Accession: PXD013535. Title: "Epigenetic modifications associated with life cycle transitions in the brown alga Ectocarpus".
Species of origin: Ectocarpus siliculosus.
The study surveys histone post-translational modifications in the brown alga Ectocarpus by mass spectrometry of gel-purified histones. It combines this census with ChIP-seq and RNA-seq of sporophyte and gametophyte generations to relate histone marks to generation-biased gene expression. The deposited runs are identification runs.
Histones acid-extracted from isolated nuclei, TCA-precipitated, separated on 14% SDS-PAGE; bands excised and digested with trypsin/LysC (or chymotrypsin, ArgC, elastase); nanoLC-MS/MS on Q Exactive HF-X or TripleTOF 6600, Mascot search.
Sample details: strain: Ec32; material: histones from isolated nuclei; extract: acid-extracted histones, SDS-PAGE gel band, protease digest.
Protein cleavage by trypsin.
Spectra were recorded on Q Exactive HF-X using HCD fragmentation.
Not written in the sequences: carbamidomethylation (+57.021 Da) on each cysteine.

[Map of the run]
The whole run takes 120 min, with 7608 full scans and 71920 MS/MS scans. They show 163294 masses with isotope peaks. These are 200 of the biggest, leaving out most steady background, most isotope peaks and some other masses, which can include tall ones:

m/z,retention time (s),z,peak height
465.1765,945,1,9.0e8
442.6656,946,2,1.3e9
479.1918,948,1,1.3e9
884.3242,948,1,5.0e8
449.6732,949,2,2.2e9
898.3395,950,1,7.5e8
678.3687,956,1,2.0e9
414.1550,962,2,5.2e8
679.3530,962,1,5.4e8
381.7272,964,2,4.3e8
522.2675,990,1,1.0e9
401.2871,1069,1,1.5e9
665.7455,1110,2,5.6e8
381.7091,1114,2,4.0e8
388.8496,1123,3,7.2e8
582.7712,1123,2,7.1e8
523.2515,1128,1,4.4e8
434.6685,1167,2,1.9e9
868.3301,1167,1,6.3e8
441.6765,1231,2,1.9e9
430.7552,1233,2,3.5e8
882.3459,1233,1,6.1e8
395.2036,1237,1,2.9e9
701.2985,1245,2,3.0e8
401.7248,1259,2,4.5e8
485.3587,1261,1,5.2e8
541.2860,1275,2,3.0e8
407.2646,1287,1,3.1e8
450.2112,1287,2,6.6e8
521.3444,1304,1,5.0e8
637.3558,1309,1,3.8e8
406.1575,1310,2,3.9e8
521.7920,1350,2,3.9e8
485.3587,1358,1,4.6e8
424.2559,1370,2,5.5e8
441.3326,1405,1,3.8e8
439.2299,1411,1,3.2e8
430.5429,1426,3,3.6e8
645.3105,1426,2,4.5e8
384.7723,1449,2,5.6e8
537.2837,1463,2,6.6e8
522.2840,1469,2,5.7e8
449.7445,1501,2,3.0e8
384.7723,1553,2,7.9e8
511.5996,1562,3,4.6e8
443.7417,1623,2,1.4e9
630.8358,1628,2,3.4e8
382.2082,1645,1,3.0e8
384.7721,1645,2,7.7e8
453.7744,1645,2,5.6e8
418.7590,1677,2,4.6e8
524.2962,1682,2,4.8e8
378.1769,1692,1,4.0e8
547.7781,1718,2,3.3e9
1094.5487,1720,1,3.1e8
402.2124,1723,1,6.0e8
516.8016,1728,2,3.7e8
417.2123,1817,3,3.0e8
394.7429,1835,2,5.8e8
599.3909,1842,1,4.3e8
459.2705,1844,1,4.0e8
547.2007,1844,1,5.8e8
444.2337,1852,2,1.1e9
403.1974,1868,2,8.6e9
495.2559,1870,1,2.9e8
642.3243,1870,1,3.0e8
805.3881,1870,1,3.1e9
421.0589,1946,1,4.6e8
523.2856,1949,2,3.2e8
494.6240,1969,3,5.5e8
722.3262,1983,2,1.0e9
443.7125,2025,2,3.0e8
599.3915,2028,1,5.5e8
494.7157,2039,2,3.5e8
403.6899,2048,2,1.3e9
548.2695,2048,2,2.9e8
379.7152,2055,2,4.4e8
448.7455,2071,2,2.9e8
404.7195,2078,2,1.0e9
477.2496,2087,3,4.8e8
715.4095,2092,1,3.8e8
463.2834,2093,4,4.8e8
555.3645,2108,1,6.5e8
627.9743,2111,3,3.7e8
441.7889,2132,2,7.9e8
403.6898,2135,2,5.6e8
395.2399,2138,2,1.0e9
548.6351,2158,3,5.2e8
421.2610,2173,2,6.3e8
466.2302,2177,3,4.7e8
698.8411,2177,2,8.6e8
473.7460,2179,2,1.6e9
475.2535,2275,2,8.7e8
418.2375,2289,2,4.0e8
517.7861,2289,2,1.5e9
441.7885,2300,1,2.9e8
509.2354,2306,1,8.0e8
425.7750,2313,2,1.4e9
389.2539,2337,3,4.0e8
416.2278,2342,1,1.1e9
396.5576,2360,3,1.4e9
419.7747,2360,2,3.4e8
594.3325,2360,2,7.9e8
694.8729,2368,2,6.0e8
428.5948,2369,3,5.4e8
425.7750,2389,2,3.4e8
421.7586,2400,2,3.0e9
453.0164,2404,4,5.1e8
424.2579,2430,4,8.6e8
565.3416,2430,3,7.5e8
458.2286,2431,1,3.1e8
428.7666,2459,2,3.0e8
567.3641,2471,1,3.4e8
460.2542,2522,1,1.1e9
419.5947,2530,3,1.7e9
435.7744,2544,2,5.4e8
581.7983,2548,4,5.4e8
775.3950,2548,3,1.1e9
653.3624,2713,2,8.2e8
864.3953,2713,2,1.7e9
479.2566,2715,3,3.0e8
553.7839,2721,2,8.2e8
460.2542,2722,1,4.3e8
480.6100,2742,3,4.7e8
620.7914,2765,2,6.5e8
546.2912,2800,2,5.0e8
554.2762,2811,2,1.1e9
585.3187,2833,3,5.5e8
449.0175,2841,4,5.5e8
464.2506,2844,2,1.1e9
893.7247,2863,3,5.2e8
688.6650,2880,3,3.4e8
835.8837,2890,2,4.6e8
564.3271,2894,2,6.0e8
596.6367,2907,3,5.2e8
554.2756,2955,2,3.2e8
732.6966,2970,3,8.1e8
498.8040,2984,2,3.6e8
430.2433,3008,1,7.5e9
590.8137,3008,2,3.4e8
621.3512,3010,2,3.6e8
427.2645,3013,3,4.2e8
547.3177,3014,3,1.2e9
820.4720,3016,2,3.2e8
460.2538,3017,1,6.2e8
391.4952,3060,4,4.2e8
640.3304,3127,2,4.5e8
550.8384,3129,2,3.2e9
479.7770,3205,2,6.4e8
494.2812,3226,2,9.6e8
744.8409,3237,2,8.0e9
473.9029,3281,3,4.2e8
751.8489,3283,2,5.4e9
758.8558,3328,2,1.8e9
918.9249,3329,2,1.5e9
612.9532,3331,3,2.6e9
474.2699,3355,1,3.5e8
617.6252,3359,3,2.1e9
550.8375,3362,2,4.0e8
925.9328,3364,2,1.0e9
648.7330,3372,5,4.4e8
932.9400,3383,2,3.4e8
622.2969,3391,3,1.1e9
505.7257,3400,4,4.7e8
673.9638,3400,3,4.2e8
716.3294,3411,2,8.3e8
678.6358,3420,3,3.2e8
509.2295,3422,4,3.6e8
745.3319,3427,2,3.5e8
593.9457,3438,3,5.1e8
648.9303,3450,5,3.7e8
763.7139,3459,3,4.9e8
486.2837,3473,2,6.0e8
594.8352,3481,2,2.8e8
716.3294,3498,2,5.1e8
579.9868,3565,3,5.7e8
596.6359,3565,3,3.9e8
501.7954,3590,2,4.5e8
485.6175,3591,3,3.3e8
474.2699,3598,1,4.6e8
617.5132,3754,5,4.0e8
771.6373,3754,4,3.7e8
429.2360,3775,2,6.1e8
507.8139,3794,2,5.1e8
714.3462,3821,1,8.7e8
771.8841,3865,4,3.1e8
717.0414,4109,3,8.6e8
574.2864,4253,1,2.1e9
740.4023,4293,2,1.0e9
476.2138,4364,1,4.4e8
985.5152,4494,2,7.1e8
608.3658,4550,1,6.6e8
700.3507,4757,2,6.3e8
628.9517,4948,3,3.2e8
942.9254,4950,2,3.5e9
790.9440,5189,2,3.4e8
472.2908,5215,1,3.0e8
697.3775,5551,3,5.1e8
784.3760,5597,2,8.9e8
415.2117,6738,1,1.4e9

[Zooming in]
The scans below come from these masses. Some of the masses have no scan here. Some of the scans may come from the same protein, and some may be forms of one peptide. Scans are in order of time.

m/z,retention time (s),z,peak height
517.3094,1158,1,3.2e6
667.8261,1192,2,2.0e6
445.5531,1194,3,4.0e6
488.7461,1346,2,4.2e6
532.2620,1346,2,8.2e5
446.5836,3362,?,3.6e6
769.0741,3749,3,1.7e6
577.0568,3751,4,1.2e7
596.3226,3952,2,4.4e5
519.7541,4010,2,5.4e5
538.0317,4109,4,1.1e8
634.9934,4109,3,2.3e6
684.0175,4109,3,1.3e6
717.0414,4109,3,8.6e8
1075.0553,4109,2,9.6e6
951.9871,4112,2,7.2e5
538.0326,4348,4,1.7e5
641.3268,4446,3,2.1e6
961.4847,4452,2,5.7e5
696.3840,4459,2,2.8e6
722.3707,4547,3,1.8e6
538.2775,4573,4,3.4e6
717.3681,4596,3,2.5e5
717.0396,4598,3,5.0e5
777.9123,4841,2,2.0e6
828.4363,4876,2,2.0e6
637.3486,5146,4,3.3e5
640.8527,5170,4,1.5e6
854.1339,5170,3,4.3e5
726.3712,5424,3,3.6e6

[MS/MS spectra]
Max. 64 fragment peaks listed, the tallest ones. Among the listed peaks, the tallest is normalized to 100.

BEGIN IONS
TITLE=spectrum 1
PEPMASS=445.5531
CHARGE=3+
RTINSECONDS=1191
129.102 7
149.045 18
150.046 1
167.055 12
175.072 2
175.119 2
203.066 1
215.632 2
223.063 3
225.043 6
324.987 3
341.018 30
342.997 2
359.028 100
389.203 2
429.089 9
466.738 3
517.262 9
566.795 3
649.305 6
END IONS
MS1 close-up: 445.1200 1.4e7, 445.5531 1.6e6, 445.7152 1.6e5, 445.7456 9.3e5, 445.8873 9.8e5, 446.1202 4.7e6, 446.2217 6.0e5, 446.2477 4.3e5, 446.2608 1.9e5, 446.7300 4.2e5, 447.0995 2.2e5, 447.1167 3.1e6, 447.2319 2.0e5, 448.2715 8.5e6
Interpreted peaks:
517.26  y8++
566.80  y9++
466.74  y7++
175.07  a2
175.12  y1
203.07  b2
Candidate peptides:
1) DSVTYTEHARR, probability 90%
Source protein: Histone H4 (Esi_0442_0011, D7G188)

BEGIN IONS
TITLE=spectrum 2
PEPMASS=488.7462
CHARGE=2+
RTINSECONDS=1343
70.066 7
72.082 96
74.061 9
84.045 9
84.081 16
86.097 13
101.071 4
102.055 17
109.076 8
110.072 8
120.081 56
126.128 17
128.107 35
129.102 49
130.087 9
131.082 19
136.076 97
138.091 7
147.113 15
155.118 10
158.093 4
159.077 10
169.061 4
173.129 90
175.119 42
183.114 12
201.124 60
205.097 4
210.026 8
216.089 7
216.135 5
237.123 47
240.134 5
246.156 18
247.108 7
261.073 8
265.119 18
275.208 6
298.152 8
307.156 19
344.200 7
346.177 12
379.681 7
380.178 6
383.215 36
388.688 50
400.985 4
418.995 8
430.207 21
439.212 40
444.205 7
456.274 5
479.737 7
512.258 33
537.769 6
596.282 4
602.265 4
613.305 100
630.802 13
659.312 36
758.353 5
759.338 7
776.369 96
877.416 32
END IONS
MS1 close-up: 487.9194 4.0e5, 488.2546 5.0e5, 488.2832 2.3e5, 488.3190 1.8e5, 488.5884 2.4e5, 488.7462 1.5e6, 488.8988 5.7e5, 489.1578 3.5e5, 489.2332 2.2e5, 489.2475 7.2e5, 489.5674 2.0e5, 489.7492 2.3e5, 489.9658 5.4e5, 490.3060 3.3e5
Interpreted peaks:
613.31  y5
136.08  Y immonium
776.37  y6
72.08  V immonium
173.13  a2
201.12  b2
388.69  y6++
237.12  internal TY-CO
175.12  y1
439.21  y7++
383.22  y3
512.26  y4
877.42  y7
430.21  y7-H2O++
307.16  y5++
265.12  internal TY
246.16  y2
102.06  E immonium
183.11  b2-H2O
346.18  b3-H2O
74.06  T immonium
84.05  E-H2O immonium
110.07  H immonium
298.15  y5-H2O++
247.11  internal TY-H2O
379.68  y6-H2O++
479.74  parent-H2O++
759.34  y6-NH3
380.18  y6-NH3++
758.35  y6-H2O
596.28  y5-NH3
158.09  y1-NH3
Candidate peptides:
1) VTYTEHAR, probability 99%
Source protein: Histone H4 (Esi_0442_0011, D7G188)

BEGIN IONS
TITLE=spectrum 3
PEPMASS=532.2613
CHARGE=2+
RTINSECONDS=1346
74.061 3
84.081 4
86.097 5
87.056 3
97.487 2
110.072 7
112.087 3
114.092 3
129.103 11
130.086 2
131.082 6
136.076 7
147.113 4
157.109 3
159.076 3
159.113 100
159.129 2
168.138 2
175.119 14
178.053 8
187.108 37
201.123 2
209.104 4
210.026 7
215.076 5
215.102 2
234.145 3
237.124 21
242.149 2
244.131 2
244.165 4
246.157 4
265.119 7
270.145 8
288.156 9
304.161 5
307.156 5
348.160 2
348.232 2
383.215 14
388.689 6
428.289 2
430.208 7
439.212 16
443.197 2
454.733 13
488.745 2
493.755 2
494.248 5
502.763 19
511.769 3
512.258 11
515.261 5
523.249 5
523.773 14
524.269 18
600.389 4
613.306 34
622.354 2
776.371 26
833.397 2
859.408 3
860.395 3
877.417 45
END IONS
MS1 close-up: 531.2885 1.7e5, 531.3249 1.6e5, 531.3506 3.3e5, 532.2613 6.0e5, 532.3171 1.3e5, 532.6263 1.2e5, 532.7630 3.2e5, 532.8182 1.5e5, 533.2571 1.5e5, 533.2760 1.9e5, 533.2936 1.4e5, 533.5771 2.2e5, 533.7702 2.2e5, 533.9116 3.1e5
Relative to scan 2, the neutral mass is about 87.03 Da heavier. The two peak together, so the shorter may have broken off the longer in the ion source. The peaks in common include scan 2's y3, y4, y5, y5++, y6, y6++, y7 and y7++. Shifted by that mass: scan 2's b2 to 288.16 (b3 here).
Interpreted peaks:
159.11  a2
877.42  y7
187.11  b2
613.31  y5
776.37  y6
237.12  internal TY-CO
439.21  y7++
175.12  y1
383.22  y3
512.26  y4
288.16  b3
270.15  b3-H2O
136.08  Y immonium
430.21  y7-H2O++
265.12  internal TY
110.07  H immonium
388.69  y6++
494.25  y4-H2O
307.16  y5++
246.16  y2
209.10  internal HA
859.41  y7-H2O
74.06  T immonium
112.09  R-NH3 immonium
860.40  y7-NH3
157.11  y1-H2O
488.75  y8++
201.12  internal VT
Candidate peptides:
1) SVTYTEHAR, probability 99%
Source protein: Histone H4 (Esi_0442_0011, D7G188)

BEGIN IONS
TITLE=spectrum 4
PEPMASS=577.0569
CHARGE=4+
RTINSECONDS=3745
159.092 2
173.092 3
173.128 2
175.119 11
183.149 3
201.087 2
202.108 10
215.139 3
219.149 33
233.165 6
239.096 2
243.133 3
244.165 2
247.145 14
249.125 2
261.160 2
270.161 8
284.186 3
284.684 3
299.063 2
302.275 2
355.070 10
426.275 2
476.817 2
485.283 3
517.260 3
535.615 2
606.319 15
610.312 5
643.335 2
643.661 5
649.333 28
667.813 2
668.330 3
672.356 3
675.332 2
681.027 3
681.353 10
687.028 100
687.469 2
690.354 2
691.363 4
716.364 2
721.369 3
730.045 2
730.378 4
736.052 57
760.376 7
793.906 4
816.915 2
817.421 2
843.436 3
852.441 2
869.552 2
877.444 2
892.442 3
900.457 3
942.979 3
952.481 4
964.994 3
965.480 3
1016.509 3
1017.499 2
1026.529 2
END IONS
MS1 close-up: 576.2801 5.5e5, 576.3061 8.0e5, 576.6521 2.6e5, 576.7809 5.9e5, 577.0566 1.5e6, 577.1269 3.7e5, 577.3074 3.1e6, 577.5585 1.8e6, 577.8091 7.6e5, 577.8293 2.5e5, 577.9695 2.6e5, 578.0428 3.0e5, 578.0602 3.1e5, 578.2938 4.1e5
Interpreted peaks:
687.03  y17+++
736.05  y18+++
219.15  a2
649.33  y16+++
606.32  y15+++
247.15  b2
175.12  y1
270.16  y4++
233.17  internal FL-CO
610.31  y10++
793.91  y13-NH3++
952.48  b16++
900.46  y15-NH3++
215.14  internal LE-CO
243.13  internal LE
517.26  y8++
843.44  y14-NH3++
261.16  internal FL
Candidate peptides:
1) VFLENVIRDSVTYTEHARR, probability 99%
Source protein: Histone H4 (Esi_0442_0011, D7G188)

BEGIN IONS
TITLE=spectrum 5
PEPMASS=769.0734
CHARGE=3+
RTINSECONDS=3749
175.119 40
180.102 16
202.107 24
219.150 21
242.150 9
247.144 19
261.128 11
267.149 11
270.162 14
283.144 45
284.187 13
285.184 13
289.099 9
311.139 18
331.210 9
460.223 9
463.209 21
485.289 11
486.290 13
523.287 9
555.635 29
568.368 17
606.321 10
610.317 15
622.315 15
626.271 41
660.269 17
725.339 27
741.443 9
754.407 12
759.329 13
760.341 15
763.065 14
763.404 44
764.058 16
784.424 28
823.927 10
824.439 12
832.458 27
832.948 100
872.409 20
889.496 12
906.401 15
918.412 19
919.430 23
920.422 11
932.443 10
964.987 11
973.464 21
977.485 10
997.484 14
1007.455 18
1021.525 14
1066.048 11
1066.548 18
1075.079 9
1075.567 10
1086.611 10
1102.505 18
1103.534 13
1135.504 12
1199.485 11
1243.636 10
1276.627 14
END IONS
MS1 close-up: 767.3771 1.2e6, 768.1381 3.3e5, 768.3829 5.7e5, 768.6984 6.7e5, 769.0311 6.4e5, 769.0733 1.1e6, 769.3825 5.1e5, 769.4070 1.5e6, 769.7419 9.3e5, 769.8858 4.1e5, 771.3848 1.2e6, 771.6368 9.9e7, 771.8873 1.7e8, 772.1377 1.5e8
Same neutral mass as scan 4, at another charge and at about the same time. Shared peaks include scan 4's b2, y1, y4++ and y10++.
Interpreted peaks:
763.40  parent-NH3+++
175.12  y1
219.15  a2
247.14  b2
1066.55  b18++ isotope
610.32  y10++
763.07  parent-H2O+++
1021.53  y17-NH3++
270.16  y4++
486.29  b8++
964.99  y16-NH3++
1066.05  b18++
1086.61  b9
Candidate peptides:
1) VFLENVIRDSVTYTEHARR, probability 90%
Source protein: Histone H4 (Esi_0442_0011, D7G188)

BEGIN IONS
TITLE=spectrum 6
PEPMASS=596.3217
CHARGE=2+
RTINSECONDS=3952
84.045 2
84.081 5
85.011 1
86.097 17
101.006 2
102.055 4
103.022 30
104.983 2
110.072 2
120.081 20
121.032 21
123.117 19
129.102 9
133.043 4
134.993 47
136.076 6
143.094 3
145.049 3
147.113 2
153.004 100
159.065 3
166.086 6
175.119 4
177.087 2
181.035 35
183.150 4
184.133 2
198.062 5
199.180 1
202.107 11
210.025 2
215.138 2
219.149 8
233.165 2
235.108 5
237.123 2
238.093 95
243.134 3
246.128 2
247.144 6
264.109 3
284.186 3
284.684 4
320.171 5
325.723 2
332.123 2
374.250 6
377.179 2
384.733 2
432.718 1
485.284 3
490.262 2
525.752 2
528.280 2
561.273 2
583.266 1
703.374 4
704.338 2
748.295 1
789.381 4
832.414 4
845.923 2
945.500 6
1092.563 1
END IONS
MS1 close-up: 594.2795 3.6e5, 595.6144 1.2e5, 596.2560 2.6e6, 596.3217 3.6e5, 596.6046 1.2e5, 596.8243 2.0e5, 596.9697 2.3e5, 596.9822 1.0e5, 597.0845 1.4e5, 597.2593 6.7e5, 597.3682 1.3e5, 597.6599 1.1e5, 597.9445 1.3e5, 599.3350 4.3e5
Interpreted peaks:
120.08  F immonium
86.10  L/I immonium
219.15  a2
247.14  b2
945.50  y8
102.06  E immonium
832.41  y7
703.37  y6
490.26  y4
84.05  E-H2O immonium
377.18  y3
1092.56  y9
Candidate peptides:
1) VFLENVIRDS, probability 90%
Source protein: Histone H4 (Esi_0442_0011, D7G188)

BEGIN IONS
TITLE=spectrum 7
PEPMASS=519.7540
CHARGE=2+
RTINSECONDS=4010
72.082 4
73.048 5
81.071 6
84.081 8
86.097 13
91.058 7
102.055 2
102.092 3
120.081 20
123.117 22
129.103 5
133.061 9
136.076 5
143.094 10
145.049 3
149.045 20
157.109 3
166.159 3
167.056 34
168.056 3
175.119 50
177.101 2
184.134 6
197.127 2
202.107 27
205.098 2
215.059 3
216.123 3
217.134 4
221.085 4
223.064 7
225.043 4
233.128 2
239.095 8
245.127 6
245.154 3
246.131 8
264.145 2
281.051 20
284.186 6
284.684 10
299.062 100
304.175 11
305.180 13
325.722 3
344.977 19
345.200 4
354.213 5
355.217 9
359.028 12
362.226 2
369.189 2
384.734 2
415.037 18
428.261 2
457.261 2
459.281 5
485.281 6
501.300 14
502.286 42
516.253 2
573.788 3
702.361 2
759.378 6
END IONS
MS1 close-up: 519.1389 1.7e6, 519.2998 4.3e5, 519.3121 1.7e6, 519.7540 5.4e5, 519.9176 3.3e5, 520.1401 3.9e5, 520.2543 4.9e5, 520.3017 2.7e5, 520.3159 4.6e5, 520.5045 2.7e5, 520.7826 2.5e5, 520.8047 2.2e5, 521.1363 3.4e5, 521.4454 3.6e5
Interpreted peaks:
120.08  F immonium
86.10  L/I immonium
133.06  y2
759.38  b7
136.08  Y immonium
702.36  b6
Candidate peptides:
1) (pyro)-QGRTLYGFGG, probability 90%
Source protein: Histone H4 (Esi_0442_0011, D7G188)

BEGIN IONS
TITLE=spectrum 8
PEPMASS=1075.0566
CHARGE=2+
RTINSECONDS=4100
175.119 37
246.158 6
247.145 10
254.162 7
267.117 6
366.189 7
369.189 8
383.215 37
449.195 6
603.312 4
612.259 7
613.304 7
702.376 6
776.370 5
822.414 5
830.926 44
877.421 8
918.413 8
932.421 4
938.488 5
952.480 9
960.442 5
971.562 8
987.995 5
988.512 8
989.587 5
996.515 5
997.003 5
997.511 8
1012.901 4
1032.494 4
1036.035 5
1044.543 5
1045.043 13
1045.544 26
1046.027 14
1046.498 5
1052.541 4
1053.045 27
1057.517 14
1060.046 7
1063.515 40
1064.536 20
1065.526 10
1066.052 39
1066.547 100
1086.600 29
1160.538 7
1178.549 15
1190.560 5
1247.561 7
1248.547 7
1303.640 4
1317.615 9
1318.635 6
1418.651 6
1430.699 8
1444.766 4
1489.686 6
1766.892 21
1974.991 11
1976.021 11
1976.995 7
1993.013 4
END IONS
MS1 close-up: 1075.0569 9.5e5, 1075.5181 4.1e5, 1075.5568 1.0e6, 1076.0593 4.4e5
Compared with scan 5, this peptide measures about 156.10 Da lighter. Recurring here: that scan's b2, b9 and y1. Moved by the same mass, divided by the ion's charge: scan 5's b18++ to 988.00 (b17++ here).
Interpreted peaks:
1066.55  parent-NH3++
830.93  y14++
1063.52  y9
1066.05  parent-H2O++
383.22  y3
175.12  y1
1086.60  b9
1766.89  b15
1178.55  y10
1974.99  b17
247.15  b2
1317.62  y11-NH3
952.48  b16++
877.42  y7
1430.70  y12-NH3
971.56  b8
366.19  y3-NH3
1160.54  y10-H2O
613.30  y5
246.16  y2
702.38  b6
988.00  b17++
1046.50  y9-NH3
822.41  y14-NH3++
776.37  y6
603.31  b5
Candidate peptides:
1) VFLENVIRDSVTYTEHAR, probability 99%
Source protein: Histone H4 (Esi_0442_0011, D7G188)

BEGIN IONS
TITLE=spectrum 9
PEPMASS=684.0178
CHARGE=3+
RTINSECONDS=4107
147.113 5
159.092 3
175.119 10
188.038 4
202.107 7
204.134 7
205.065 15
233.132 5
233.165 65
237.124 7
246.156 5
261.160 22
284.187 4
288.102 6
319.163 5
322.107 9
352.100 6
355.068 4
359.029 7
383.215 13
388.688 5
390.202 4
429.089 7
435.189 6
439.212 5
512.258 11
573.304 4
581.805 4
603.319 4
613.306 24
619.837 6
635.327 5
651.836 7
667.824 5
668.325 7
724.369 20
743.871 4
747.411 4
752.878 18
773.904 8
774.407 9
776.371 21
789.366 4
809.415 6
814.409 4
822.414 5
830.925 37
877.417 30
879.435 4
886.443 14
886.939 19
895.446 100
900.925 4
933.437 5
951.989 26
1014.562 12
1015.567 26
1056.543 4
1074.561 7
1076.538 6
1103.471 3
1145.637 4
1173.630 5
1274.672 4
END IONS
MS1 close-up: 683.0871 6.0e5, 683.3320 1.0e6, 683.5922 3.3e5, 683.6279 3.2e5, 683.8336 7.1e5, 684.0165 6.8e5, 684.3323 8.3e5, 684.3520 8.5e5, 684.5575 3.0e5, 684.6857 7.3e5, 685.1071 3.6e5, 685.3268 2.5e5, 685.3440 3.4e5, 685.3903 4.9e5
Compared with scan 8, this peptide measures about 99.07 Da lighter. The two peak together, so the shorter may have broken off the longer in the ion source. Recurring here: that scan's y1, y2, y3, y5, y6, y7 and y14++. Shifted by that mass: that scan's b6 to 603.32 (b5 here).
Interpreted peaks:
895.45  y15++
233.17  a2
830.93  y14++
877.42  y7
951.99  y16++
613.31  y5
261.16  b2
776.37  y6
724.37  y12++
886.94  y15-NH3++
886.44  y15-H2O++
383.22  y3
512.26  y4
175.12  y1
774.41  y13++ isotope
773.90  y13++
1074.56  b9
668.33  y11++ isotope
439.21  y7++
1173.63  b10
388.69  y6++
822.41  y14-NH3++
667.82  y11++
246.16  y2
603.32  b5
390.20  b3
1145.64  a10
1274.67  b11
1056.54  b9-H2O
Candidate peptides:
1) FLENVIRDSVTYTEHAR, probability 99%
Source protein: Histone H4 (Esi_0442_0011, D7G188)

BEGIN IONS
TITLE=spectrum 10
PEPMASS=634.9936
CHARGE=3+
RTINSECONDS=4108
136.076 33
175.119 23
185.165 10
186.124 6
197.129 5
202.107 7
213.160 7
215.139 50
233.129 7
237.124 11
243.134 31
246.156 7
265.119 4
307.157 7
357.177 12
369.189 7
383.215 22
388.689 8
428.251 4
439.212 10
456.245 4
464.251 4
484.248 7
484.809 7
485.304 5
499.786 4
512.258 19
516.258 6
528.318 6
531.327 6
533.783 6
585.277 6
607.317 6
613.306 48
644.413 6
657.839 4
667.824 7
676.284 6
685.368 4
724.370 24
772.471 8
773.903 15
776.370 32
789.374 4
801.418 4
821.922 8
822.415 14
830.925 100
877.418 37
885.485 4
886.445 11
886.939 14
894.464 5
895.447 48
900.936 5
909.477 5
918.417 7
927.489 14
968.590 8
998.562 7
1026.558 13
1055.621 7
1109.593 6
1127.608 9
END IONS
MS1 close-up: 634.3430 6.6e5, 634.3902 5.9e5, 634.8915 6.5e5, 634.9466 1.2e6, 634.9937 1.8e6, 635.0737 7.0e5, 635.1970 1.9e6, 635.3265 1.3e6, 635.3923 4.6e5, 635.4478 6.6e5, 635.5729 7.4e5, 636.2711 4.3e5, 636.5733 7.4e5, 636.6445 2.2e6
Against scan 9, this peptide measures about 147.07 Da lighter. The two peak together, so the shorter may have broken off the longer in the ion source. Recurring here: that scan's y6++, y7, y7++, y11++, y12++, y13++, y14++ and y15++. Shifted by that mass: that scan's b3 to 243.13 (b2 here), b5 to 456.25 (b4 here), b9 to 927.49 (b8 here), b10 to 1026.56 (b9 here), b11 to 1127.61 (b10 here).
Interpreted peaks:
830.93  y14++
215.14  a2
613.31  y5
895.45  y15++
877.42  y7
136.08  Y immonium
776.37  y6
243.13  b2
724.37  y12++
175.12  y1
383.22  y3
512.26  y4
773.90  y13++
886.94  y15-NH3++
927.49  b8
822.42  y14-NH3++
1026.56  b9
357.18  b3
237.12  internal TY-CO
886.45  y15-H2O++
185.17  internal VI-CO
439.21  y7++
1127.61  b10
388.69  y6++
821.92  y14-H2O++
213.16  internal VI
307.16  y5++
998.56  a9
667.82  y11++
246.16  y2
1109.59  b10-H2O
909.48  b8-H2O
265.12  internal TY
428.25  a4
464.25  b8++
456.25  b4
Candidate peptides:
1) LENVIRDSVTYTEHAR, probability 99%
Source protein: Histone H4 (Esi_0442_0011, D7G188)

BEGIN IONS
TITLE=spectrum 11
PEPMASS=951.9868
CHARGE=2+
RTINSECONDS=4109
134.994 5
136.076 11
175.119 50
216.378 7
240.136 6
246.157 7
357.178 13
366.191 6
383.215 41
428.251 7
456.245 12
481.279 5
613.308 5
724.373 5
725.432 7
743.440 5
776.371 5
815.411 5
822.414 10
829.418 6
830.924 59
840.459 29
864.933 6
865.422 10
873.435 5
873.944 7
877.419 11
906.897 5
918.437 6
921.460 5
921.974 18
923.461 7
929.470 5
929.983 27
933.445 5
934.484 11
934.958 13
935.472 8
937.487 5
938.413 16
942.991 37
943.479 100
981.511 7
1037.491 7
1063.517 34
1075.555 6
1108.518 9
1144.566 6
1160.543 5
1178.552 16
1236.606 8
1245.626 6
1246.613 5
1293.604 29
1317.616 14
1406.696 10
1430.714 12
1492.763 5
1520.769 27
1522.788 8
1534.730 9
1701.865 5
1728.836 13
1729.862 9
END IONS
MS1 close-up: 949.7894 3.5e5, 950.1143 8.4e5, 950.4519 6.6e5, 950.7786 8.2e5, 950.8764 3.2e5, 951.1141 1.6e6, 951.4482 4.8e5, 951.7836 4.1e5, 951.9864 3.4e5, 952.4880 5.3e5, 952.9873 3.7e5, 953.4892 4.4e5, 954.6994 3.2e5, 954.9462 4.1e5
The same neutral mass as scan 10, in a different charge state and at about the same time. The peaks in common include scan 10's y1, y2, y3, y5, y6, y7, y12++ and y14++.
Interpreted peaks:
943.48  parent-NH3++
830.92  y14++
175.12  y1
383.22  y3
942.99  parent-H2O++
1063.52  y9
840.46  b7
1520.77  b13
1178.55  y10
1317.62  y11-NH3
357.18  b3
456.25  b4
1430.71  y12-NH3
877.42  y7
136.08  Y immonium
822.41  y14-NH3++
428.25  a4
246.16  y2
725.43  b6
864.93  b15++
829.42  b14++
366.19  y3-NH3
1160.54  y10-H2O
613.31  y5
1492.76  a13
776.37  y6
724.37  y12++
Candidate peptides:
1) LENVIRDSVTYTEHAR, probability 99%
Source protein: Histone H4 (Esi_0442_0011, D7G188)

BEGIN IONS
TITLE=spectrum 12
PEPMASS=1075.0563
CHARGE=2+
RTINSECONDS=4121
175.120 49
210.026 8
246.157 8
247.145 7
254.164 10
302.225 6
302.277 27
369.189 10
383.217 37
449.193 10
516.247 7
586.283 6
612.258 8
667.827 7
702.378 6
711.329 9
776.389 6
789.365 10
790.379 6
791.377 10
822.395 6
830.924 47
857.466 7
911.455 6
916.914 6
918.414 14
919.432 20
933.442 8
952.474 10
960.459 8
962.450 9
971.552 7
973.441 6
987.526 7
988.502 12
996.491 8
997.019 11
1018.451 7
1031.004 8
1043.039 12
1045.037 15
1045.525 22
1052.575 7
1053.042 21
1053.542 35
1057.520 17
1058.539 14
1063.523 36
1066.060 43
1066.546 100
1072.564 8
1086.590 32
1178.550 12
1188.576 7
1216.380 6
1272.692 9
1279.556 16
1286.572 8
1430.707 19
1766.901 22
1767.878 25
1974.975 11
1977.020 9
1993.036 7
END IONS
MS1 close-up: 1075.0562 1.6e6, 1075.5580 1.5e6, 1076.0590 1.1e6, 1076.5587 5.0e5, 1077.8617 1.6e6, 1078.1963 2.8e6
The same precursor as scan 8 and at about the same time. Shared peaks include that scan's b16++, b17, y1, y2, y3, y9, y10 and y14++.
Interpreted peaks:
1066.55  parent-NH3++
175.12  y1
830.92  y14++
1066.06  parent-H2O++
383.22  y3
1063.52  y9
1086.59  b9
1045.53  y9-H2O
1766.90  b15
1430.71  y12-NH3
1178.55  y10
1974.98  b17
952.47  b16++
1272.69  b11
246.16  y2
247.15  b2
667.83  y11++
971.55  b8
702.38  b6
586.28  b5-NH3
822.40  y14-NH3++
Candidate peptides:
1) VFLENVIRDSVTYTEHAR, probability 99%
Source protein: Histone H4 (Esi_0442_0011, D7G188)

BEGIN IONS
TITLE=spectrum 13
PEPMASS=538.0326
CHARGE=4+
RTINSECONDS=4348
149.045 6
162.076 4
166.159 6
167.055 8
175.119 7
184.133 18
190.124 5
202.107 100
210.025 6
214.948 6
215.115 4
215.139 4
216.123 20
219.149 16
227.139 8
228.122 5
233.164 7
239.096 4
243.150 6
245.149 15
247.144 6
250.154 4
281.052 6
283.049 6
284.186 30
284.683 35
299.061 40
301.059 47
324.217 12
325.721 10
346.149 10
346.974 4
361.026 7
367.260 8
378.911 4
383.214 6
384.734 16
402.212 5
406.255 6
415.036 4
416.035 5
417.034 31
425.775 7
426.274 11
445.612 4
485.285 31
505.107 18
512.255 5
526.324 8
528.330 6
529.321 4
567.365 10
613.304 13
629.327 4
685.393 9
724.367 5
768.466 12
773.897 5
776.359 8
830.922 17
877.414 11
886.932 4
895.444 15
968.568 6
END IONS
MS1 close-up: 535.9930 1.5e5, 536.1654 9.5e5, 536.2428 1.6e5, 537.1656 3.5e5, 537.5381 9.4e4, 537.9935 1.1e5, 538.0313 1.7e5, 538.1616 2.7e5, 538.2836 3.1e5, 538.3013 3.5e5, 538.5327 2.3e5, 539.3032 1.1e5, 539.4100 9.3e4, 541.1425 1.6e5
Same neutral mass as scan 8, at another charge, but 4 min later. The peaks in common include that scan's b2, y1, y3, y5, y7 and y14++.
Interpreted peaks:
830.92  y14++
219.15  a2
895.44  y15++
613.30  y5
877.41  y7
175.12  y1
247.14  b2
383.21  y3
512.26  y4
773.90  y13++
724.37  y12++
886.93  y15-NH3++
Candidate peptides:
1) VFLENVIRDSVTYTEHAR, probability 99%
Source protein: Histone H4 (Esi_0442_0011, D7G188)

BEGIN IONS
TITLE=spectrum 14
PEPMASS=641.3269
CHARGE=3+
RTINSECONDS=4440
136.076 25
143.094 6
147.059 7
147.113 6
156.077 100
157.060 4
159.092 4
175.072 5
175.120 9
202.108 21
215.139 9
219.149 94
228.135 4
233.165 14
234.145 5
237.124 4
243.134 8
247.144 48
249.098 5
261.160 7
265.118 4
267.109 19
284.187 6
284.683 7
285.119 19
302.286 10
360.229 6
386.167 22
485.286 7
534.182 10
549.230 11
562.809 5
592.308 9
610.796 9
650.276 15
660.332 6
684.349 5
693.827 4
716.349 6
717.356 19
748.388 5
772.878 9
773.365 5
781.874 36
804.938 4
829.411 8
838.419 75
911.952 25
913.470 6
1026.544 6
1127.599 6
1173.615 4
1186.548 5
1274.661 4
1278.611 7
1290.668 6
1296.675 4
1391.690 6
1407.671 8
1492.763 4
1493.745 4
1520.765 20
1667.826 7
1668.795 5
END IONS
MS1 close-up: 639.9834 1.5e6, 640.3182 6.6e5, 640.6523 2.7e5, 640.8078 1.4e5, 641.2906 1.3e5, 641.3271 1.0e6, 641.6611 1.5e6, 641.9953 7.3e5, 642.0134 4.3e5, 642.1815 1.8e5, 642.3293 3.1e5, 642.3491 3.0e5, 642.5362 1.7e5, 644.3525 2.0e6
Compared with scan 12, this peptide measures about 227.14 Da lighter. Recurring here: scan 12's b2. Shifted by that mass, divided by the ion's charge: scan 12's y3 to 156.08 (y1 here), y14++ to 717.36 (y12++ here).
Interpreted peaks:
156.08  y1
219.15  a2
838.42  y14++
247.14  b2
781.87  y13++
136.08  Y immonium
911.95  y15++
386.17  y3
267.11  y2-H2O
285.12  y2
717.36  y12++
650.28  y5
233.17  internal FL-CO
549.23  y4
610.80  y10++
772.88  y13-H2O++
215.14  internal LE-CO
243.13  internal LE
829.41  y14-H2O++
261.16  internal FL
360.23  b3
660.33  y11++
773.37  y13-NH3++
265.12  internal TY
237.12  internal TY-CO
1173.62  b10
Candidate peptides:
1) VFLENVIRDSVTYTEH, probability 99%
Source protein: Histone H4 (Esi_0442_0011, D7G188)

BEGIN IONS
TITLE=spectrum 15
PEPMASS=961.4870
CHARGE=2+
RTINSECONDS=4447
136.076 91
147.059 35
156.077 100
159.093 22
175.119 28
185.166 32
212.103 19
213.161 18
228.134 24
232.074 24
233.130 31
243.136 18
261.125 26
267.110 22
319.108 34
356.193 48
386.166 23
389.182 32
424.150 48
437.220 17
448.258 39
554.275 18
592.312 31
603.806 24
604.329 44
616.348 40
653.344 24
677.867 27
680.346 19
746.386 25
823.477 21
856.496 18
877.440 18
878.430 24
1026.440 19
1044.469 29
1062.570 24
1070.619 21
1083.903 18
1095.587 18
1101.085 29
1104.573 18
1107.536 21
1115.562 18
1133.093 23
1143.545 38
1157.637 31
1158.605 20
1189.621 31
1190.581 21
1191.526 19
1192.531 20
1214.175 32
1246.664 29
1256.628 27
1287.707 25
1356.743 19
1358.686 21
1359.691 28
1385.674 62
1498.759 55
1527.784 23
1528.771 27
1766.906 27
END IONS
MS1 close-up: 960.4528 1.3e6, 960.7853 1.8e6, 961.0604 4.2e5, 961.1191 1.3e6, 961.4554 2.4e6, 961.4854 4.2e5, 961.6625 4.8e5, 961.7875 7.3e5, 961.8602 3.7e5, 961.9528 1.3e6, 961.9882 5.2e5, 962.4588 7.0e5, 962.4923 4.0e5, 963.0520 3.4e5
Interpreted peaks: none made
Candidate peptides: unknown

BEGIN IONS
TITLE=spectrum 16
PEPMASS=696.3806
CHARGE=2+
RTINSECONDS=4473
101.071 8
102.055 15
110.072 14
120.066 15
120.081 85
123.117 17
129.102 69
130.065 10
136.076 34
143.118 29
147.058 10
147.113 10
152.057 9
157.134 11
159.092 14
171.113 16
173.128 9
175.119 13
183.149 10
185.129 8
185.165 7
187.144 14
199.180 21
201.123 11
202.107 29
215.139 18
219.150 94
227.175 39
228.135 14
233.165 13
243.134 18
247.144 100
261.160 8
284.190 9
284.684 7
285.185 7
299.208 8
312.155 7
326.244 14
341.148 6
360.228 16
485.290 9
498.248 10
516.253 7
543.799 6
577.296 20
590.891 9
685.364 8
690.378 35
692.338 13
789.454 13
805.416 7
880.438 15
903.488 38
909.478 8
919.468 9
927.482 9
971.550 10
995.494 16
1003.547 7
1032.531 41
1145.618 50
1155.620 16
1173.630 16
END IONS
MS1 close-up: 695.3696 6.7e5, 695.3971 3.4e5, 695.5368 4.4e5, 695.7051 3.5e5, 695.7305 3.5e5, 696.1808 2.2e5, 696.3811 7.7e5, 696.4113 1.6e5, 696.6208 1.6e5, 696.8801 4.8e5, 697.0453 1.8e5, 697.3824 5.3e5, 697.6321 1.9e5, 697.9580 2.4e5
Against scan 6, the neutral mass is about 200.12 Da heavier. Recurring here: scan 6's b2. Shifted by that mass: that scan's y3 to 577.30 (y5 here), y4 to 690.38 (y6 here), y6 to 903.49 (y8 here), y7 to 1032.53 (y9 here), y8 to 1145.62 (y10 here).
Interpreted peaks:
247.14  b2
219.15  a2
120.08  F immonium
1145.62  y10
1032.53  y9
903.49  y8
690.38  y6
577.30  y5
215.14  internal LE-CO
243.13  internal LE
1173.63  b10
1155.62  b10-H2O
360.23  b3
102.06  y1-H2O
120.07  y1
789.45  y7
233.17  internal FL-CO
201.12  y2-H2O
685.36  b6-NH3
261.16  internal FL
543.80  b9++
Candidate peptides:
1) VFLENVIRDSVT, probability 99%
Source protein: Histone H4 (Esi_0442_0011, D7G188)

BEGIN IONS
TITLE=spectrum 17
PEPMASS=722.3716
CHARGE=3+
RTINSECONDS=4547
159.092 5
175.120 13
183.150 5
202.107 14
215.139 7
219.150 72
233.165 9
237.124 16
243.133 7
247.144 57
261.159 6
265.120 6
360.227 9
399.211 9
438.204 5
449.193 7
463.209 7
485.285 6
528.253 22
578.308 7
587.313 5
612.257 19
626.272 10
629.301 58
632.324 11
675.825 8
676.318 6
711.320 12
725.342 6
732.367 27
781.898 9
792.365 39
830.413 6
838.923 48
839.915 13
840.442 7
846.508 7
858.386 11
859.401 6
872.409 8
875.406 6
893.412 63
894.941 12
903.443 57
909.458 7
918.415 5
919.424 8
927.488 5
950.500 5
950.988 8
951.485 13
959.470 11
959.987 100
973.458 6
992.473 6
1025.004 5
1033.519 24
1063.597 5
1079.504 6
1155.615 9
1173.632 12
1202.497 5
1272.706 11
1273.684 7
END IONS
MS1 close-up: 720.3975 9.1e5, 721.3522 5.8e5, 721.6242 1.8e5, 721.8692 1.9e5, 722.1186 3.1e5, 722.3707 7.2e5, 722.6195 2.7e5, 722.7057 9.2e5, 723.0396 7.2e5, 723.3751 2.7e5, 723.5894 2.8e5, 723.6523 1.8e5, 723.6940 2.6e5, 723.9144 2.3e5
Relative to scan 13, the neutral mass is about 15.99 Da heavier. Shared peaks include scan 13's b2 and y1. Moved by the same mass, divided by the ion's charge: scan 13's y3 to 399.21, y4 to 528.25, y5 to 629.30, y7 to 893.41, y12++ to 732.37.
Interpreted peaks:
959.99  y16++
219.15  a2
893.41  y7
629.30  y5
247.14  b2
903.44  y15++
838.92  y14++
792.37  y6
732.37  y12++
1033.52  y17++
528.25  y4
237.12  internal TY-CO
951.49  y16-H2O++ isotope
175.12  y1
1173.63  b10
1272.71  b11
781.90  y13++
233.17  internal FL-CO
1155.62  b10-H2O
399.21  y3
360.23  b3
675.83  y11++
950.99  y16-H2O++
215.14  internal LE-CO
243.13  internal LE
578.31  b10-H2O++
875.41  y7-H2O
261.16  internal FL
830.41  y14-NH3++
265.12  internal TY
992.47  y8
1079.50  y9
1025.00  y17-NH3++
438.20  y7-H2O++
587.31  b10++
Candidate peptides:
1) VFLENVIRDSVTYTEH(ox)AR, probability 75%
Source protein: Histone H4 (Esi_0442_0011, D7G188), if the peptide is right

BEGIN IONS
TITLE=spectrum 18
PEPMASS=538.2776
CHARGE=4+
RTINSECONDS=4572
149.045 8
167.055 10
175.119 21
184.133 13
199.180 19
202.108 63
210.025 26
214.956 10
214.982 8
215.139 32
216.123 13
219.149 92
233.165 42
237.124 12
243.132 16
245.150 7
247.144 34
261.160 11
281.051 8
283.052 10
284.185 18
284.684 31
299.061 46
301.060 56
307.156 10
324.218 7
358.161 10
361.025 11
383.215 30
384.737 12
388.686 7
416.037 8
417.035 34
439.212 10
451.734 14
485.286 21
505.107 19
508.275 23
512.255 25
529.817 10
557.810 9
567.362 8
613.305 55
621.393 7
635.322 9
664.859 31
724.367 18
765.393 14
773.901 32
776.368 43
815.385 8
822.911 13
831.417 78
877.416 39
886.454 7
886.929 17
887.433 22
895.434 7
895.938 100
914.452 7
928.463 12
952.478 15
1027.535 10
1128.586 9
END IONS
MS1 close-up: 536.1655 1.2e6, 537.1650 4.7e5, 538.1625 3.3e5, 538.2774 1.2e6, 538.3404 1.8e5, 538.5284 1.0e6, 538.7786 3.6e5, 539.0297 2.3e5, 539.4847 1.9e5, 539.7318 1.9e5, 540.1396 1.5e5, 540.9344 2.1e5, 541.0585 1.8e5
Compared with scan 13, the neutral mass is about 0.98 Da heavier. The peaks in common include that scan's b2, y1, y3, y4, y5, y7, y12++ and y13++. Moved by the same mass, divided by the ion's charge: that scan's y14++ to 831.42, y15++ to 895.94.
Interpreted peaks:
895.94  y15++
219.15  a2
831.42  y14++
613.31  y5
776.37  y6
233.17  internal FL-CO
877.42  y7
247.14  b2
773.90  y13++
215.14  internal LE-CO
383.22  y3
512.26  y4
887.43  y15-H2O++ isotope
175.12  y1
724.37  y12++
886.93  y15-H2O++
243.13  internal LE
952.48  y16++
765.39  y13-NH3++
261.16  internal FL
439.21  y7++
358.16  internal LEN(deam)
307.16  y5++
635.32  y16+++
388.69  y6++
Candidate peptides:
1) VFLEN(deam)VIRDSVTYTEHAR, probability 99%
Source protein: Histone H4 (Esi_0442_0011, D7G188)

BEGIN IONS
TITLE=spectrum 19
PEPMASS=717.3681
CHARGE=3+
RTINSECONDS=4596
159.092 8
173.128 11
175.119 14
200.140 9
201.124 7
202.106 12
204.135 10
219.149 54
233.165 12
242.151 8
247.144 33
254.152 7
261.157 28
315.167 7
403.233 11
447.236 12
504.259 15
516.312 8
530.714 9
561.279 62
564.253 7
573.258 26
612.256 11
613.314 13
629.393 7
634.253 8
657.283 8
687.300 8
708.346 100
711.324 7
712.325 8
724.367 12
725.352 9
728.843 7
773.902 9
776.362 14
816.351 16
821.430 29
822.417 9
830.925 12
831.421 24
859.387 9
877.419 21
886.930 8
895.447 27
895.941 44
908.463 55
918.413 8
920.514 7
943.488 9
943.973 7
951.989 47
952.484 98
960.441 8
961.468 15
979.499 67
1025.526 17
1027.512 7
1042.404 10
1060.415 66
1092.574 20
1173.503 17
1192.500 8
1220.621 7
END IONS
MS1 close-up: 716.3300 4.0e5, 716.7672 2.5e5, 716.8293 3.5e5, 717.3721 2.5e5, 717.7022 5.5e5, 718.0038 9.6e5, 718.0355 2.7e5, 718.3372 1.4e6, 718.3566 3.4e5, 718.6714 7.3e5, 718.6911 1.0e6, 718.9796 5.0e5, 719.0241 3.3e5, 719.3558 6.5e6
The same neutral mass as scan 18, at another charge and at about the same time. Recurring here: scan 18's y5, y6, y7, y12++, y13++, y14++, y15++ and y16++.
Interpreted peaks:
952.48  y16++
979.50  b17-H2O++
219.15  a2
895.94  y15++
247.14  b2
831.42  y14++
877.42  y7
776.36  y6
175.12  y1
613.31  y5
724.37  y12++
943.49  y16-H2O++
822.42  y14-H2O++
773.90  y13++
886.93  y15-H2O++
943.97  b16-H2O++
Candidate peptides:
1) VFLEN(deam)VIRDSVTYTEHAR, probability 80%
2) VFLENVIRDSVTYTEHAR isolated at M+1, probability 15%
Either deamidation, or the instrument picked a heavier isotope.
Source protein: Histone H4 (Esi_0442_0011, D7G188)

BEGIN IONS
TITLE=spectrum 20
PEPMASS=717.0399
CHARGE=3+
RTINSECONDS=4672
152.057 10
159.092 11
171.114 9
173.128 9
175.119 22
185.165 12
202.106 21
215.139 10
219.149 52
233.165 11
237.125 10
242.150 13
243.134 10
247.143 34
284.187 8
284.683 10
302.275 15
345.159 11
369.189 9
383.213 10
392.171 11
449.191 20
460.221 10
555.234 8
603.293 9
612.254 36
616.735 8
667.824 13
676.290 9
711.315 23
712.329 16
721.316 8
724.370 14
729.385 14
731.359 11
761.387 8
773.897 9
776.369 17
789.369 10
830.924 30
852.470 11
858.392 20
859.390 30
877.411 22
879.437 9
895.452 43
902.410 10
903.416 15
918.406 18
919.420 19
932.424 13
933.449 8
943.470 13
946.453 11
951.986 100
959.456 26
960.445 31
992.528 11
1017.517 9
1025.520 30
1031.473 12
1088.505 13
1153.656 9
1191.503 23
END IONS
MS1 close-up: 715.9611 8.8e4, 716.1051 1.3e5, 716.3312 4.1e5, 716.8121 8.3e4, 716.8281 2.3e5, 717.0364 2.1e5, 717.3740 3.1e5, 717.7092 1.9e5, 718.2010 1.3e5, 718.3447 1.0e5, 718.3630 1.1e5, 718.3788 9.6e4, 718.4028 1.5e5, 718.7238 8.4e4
Same neutral mass as scan 12, in a different charge state, but 9 min later. The peaks in common include that scan's b2, y1, y3, y11++ and y14++.
Interpreted peaks:
951.99  y16++
219.15  a2
895.45  y15++
247.14  b2
830.92  y14++
1025.52  y17++
959.46  y8-NH3
877.41  y7
175.12  y1
776.37  y6
724.37  y12++
943.47  b16-H2O++
667.82  y11++
215.14  internal LE-CO
243.13  internal LE
383.21  y3
773.90  y13++
Candidate peptides:
1) VFLENVIRDSVTYTEHAR, probability 99%
Source protein: Histone H4 (Esi_0442_0011, D7G188)

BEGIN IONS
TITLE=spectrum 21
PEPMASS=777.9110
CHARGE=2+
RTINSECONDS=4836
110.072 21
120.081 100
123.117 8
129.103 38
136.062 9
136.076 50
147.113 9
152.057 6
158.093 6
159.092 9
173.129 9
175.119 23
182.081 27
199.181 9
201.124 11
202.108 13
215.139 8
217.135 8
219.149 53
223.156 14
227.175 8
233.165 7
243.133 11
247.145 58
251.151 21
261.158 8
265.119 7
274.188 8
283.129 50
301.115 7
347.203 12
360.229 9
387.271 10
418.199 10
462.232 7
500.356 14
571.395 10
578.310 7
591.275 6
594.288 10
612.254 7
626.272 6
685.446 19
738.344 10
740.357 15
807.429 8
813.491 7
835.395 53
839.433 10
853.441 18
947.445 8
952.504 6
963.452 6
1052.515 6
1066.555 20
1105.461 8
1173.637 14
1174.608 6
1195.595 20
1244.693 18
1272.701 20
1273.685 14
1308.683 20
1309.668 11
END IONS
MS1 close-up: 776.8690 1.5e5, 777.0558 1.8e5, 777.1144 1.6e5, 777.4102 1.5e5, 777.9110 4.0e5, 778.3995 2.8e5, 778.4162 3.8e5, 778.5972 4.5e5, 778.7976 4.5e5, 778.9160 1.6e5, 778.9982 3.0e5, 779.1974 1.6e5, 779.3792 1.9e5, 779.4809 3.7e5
Compared with scan 16, this peptide measures about 163.06 Da heavier. The peaks in common include that scan's b2, b3 and b10. Moved by the same mass: that scan's y1 to 283.13 (y2 here), y5 to 740.36 (y6 here), y6 to 853.44 (y7 here), y7 to 952.50 (y8 here), y8 to 1066.56 (y9 here).
Interpreted peaks:
120.08  F immonium
247.15  b2
219.15  a2
283.13  y2
136.08  Y immonium
182.08  y1
1195.60  y10
1066.56  y9
1308.68  y11
1272.70  b11
853.44  y7
1244.69  a11
740.36  y6
1173.64  b10
201.12  internal VT
243.13  internal LE
173.13  internal VT-CO
360.23  b3
215.14  internal LE-CO
261.16  internal FL
233.17  internal FL-CO
578.31  b10-H2O++
265.12  y2-H2O
952.50  y8
Candidate peptides:
1) VFLENVIRDSVTY, probability 99%
Source protein: Histone H4 (Esi_0442_0011, D7G188)

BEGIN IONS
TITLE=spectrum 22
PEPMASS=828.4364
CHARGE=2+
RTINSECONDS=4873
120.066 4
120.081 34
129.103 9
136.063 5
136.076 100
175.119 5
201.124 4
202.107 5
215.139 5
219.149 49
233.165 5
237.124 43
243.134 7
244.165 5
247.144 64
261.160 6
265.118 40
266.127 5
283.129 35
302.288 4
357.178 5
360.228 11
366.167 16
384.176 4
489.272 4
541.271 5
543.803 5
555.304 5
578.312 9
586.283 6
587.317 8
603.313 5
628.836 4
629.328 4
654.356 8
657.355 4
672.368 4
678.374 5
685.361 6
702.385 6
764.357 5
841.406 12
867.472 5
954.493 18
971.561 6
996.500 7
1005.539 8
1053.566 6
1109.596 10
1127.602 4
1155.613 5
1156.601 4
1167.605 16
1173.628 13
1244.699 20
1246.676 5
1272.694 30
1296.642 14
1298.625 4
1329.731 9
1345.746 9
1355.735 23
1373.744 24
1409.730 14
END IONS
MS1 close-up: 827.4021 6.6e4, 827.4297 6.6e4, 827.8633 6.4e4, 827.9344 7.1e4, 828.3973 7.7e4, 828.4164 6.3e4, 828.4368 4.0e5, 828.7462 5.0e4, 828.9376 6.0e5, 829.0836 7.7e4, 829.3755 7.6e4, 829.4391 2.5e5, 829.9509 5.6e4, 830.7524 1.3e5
Compared with scan 21, this peptide measures about 101.05 Da heavier. Recurring here: scan 21's b2, b3, b10 and b11. Moved by the same mass: that scan's y1 to 283.13 (y2 here), y2 to 384.18 (y3 here), y6 to 841.41 (y7 here), y7 to 954.49 (y8 here), y8 to 1053.57 (y9 here).
Interpreted peaks:
136.08  Y immonium
247.14  b2
219.15  a2
265.12  y2-H2O
283.13  y2
120.08  F immonium
1272.69  b11
1373.74  b12
1355.74  b12-H2O
1244.70  a11
954.49  y8
366.17  y3-H2O
1167.61  y10
1409.73  y12
1296.64  y11
1173.63  b10
841.41  y7
360.23  b3
578.31  b10-H2O++
1345.75  a12
587.32  b10++
243.13  internal LE
971.56  b8
702.39  b6
1053.57  y9
261.16  internal FL
685.36  b6-NH3
586.28  b5-NH3
215.14  internal LE-CO
1155.61  b10-H2O
678.37  b12-H2O++
543.80  b9++
233.17  internal FL-CO
357.18  internal LEN
603.31  b5
384.18  y3
489.27  b4
120.07  y1
1156.60  b10-NH3
201.12  internal VT
Candidate peptides:
1) VFLENVIRDSVTYT, probability 99%
Source protein: Histone H4 (Esi_0442_0011, D7G188)

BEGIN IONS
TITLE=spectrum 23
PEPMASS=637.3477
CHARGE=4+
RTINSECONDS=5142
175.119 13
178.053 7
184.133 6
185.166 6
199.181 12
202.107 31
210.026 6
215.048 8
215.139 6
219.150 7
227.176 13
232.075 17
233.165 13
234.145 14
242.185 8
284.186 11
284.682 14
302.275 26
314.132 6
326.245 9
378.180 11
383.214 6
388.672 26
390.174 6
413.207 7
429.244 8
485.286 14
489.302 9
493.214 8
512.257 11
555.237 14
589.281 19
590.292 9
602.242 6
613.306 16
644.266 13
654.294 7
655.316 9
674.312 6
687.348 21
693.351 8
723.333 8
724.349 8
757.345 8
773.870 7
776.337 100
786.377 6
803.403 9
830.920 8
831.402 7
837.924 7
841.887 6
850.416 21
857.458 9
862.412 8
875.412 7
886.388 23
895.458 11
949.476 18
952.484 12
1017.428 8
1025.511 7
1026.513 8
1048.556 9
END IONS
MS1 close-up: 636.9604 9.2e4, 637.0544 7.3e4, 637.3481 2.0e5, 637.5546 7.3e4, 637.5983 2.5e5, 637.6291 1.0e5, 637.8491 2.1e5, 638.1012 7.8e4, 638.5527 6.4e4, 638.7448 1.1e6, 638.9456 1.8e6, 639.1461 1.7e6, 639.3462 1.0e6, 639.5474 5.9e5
Compared with scan 13, this peptide measures about 397.26 Da heavier. Shared peaks include scan 13's y1, y3, y4, y5, y14++ and y15++.
Interpreted peaks:
613.31  y5
175.12  y1
895.46  y15++
512.26  y4
830.92  y14++
242.19  a3
1025.51  y17++
383.21  y3
Candidate peptides:
1) GVLKVFLENVIRDSVTYTEHAR, probability 90%
Source protein: Histone H4 (Esi_0442_0011, D7G188)

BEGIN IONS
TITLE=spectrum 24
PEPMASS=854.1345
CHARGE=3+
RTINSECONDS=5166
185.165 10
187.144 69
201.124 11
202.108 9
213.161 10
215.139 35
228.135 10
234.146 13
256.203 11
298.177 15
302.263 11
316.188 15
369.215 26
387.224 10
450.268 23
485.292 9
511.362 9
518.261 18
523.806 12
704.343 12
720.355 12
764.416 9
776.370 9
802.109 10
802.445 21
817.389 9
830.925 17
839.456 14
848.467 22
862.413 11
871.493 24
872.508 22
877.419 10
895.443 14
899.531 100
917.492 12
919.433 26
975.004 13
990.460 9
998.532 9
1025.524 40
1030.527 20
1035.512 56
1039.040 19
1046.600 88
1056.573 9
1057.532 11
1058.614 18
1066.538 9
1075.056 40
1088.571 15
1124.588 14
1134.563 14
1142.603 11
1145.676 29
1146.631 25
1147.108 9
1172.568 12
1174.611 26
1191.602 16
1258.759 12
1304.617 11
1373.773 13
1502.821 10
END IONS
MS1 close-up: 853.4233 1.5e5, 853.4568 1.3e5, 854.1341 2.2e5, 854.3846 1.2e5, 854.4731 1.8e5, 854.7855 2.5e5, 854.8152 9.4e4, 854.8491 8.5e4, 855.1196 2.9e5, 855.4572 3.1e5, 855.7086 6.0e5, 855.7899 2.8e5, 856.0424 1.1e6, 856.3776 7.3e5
Relative to scan 23, this peptide measures about 14.02 Da heavier. Recurring here: scan 23's y14++, y15++ and y17++.
Interpreted peaks:
1025.52  y17++
1075.06  y18++
848.47  parent-NH3+++
802.45  y20+++ isotope
830.93  y14++
895.44  y15++
802.11  y20+++
877.42  y7
776.37  y6
511.36  b5
1066.54  y18-NH3++
764.42  y19+++
Candidate peptides:
1) GVLK(me)VFLENVIRDSVTYTEHAR, probability 90%
Source protein: Histone H4 (Esi_0442_0011, D7G188)
Likely interfering peptide: TLTAVQDAM(ox)LEDLVFPTEIVGKR, charge 3, m/z 854.79; its peaks: b2 215.14, b3 316.19, b4 387.22, y8 899.53, y9 1046.60, y10 1145.68, y11 1258.76, y12 1373.77, y13 1502.82

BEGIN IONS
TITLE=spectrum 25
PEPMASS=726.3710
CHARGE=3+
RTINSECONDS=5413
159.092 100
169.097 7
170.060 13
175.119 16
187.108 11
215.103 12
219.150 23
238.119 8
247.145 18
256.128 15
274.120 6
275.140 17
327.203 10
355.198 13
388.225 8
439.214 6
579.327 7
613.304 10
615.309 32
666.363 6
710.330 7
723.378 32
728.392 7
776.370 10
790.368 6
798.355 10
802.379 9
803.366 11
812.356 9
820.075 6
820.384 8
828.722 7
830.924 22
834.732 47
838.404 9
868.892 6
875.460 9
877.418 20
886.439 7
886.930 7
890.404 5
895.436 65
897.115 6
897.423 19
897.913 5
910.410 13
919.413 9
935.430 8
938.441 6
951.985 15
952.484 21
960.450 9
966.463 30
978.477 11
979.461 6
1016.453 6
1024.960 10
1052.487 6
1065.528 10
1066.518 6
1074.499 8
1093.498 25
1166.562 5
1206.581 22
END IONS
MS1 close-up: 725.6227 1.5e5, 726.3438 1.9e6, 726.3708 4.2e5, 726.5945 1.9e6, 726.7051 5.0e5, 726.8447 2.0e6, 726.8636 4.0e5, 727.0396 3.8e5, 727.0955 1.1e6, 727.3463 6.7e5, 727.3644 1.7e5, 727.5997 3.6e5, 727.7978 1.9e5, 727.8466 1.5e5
Interpreted peaks:
895.44  y15++
830.92  y14++
952.48  y16++ isotope
877.42  y7
247.15  a2
275.14  b2
175.12  y1
951.99  y16++
776.37  y6
613.30  y5
327.20  internal NVI
388.23  b3
886.93  y15-NH3++
886.44  y15-H2O++
439.21  y7++
Candidate peptides:
1) (fo)-VFLENVIRDSVTYTEHAR, probability 35%
Source protein: Histone H4 (Esi_0442_0011, D7G188), if the peptide is right

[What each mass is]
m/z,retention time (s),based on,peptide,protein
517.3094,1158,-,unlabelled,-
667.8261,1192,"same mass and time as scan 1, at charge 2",DSVTYTEHARR,Histone H4 (D7G188)
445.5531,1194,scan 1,DSVTYTEHARR,Histone H4 (D7G188)
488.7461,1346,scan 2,VTYTEHAR,Histone H4 (D7G188)
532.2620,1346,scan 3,SVTYTEHAR,Histone H4 (D7G188)
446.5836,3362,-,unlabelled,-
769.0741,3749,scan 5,VFLENVIRDSVTYTEHARR,Histone H4 (D7G188)
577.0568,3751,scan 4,VFLENVIRDSVTYTEHARR,Histone H4 (D7G188)
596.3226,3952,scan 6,VFLENVIRDS,Histone H4 (D7G188)
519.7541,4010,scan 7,(pyro)-QGRTLYGFGG,Histone H4 (D7G188)
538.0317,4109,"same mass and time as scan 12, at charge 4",VFLENVIRDSVTYTEHAR,Histone H4 (D7G188)
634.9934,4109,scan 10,LENVIRDSVTYTEHAR,Histone H4 (D7G188)
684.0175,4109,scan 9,FLENVIRDSVTYTEHAR,Histone H4 (D7G188)
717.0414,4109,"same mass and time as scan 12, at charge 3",VFLENVIRDSVTYTEHAR,Histone H4 (D7G188)
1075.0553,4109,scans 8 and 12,VFLENVIRDSVTYTEHAR,Histone H4 (D7G188)
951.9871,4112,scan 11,LENVIRDSVTYTEHAR,Histone H4 (D7G188)
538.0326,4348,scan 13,VFLENVIRDSVTYTEHAR,Histone H4 (D7G188)
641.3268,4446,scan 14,VFLENVIRDSVTYTEH,Histone H4 (D7G188)
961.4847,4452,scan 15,unlabelled,-
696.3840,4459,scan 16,VFLENVIRDSVT,Histone H4 (D7G188)
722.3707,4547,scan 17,VFLENVIRDSVTYTEH(ox)AR (uncertain),"Histone H4 (D7G188), if the peptide is right"
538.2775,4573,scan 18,VFLEN(deam)VIRDSVTYTEHAR,Histone H4 (D7G188)
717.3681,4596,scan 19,VFLEN(deam)VIRDSVTYTEHAR (uncertain),Histone H4 (D7G188)
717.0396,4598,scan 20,VFLENVIRDSVTYTEHAR,Histone H4 (D7G188)
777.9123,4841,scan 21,VFLENVIRDSVTY,Histone H4 (D7G188)
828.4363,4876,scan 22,VFLENVIRDSVTYT,Histone H4 (D7G188)
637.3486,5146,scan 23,GVLKVFLENVIRDSVTYTEHAR,Histone H4 (D7G188)
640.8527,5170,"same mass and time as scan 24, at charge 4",GVLK(me)VFLENVIRDSVTYTEHAR,Histone H4 (D7G188)
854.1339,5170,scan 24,GVLK(me)VFLENVIRDSVTYTEHAR,Histone H4 (D7G188)
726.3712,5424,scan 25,(fo)-VFLENVIRDSVTYTEHAR (only a guess),"Histone H4 (D7G188), if the peptide is right"

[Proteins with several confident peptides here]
- Scans 1, 2, 3, 4, 5, 6, 7, 8, 9, 10, 11, 12, 13, 14, 16, 18, 19, 20, 21, 22, 23 and 24: 14 peptides of Histone H4 (Esi_0442_0011, D7G188). These scans cover residues 60-82 and 97-106 of its 106 residues. Scans 17 and 25 may belong here too.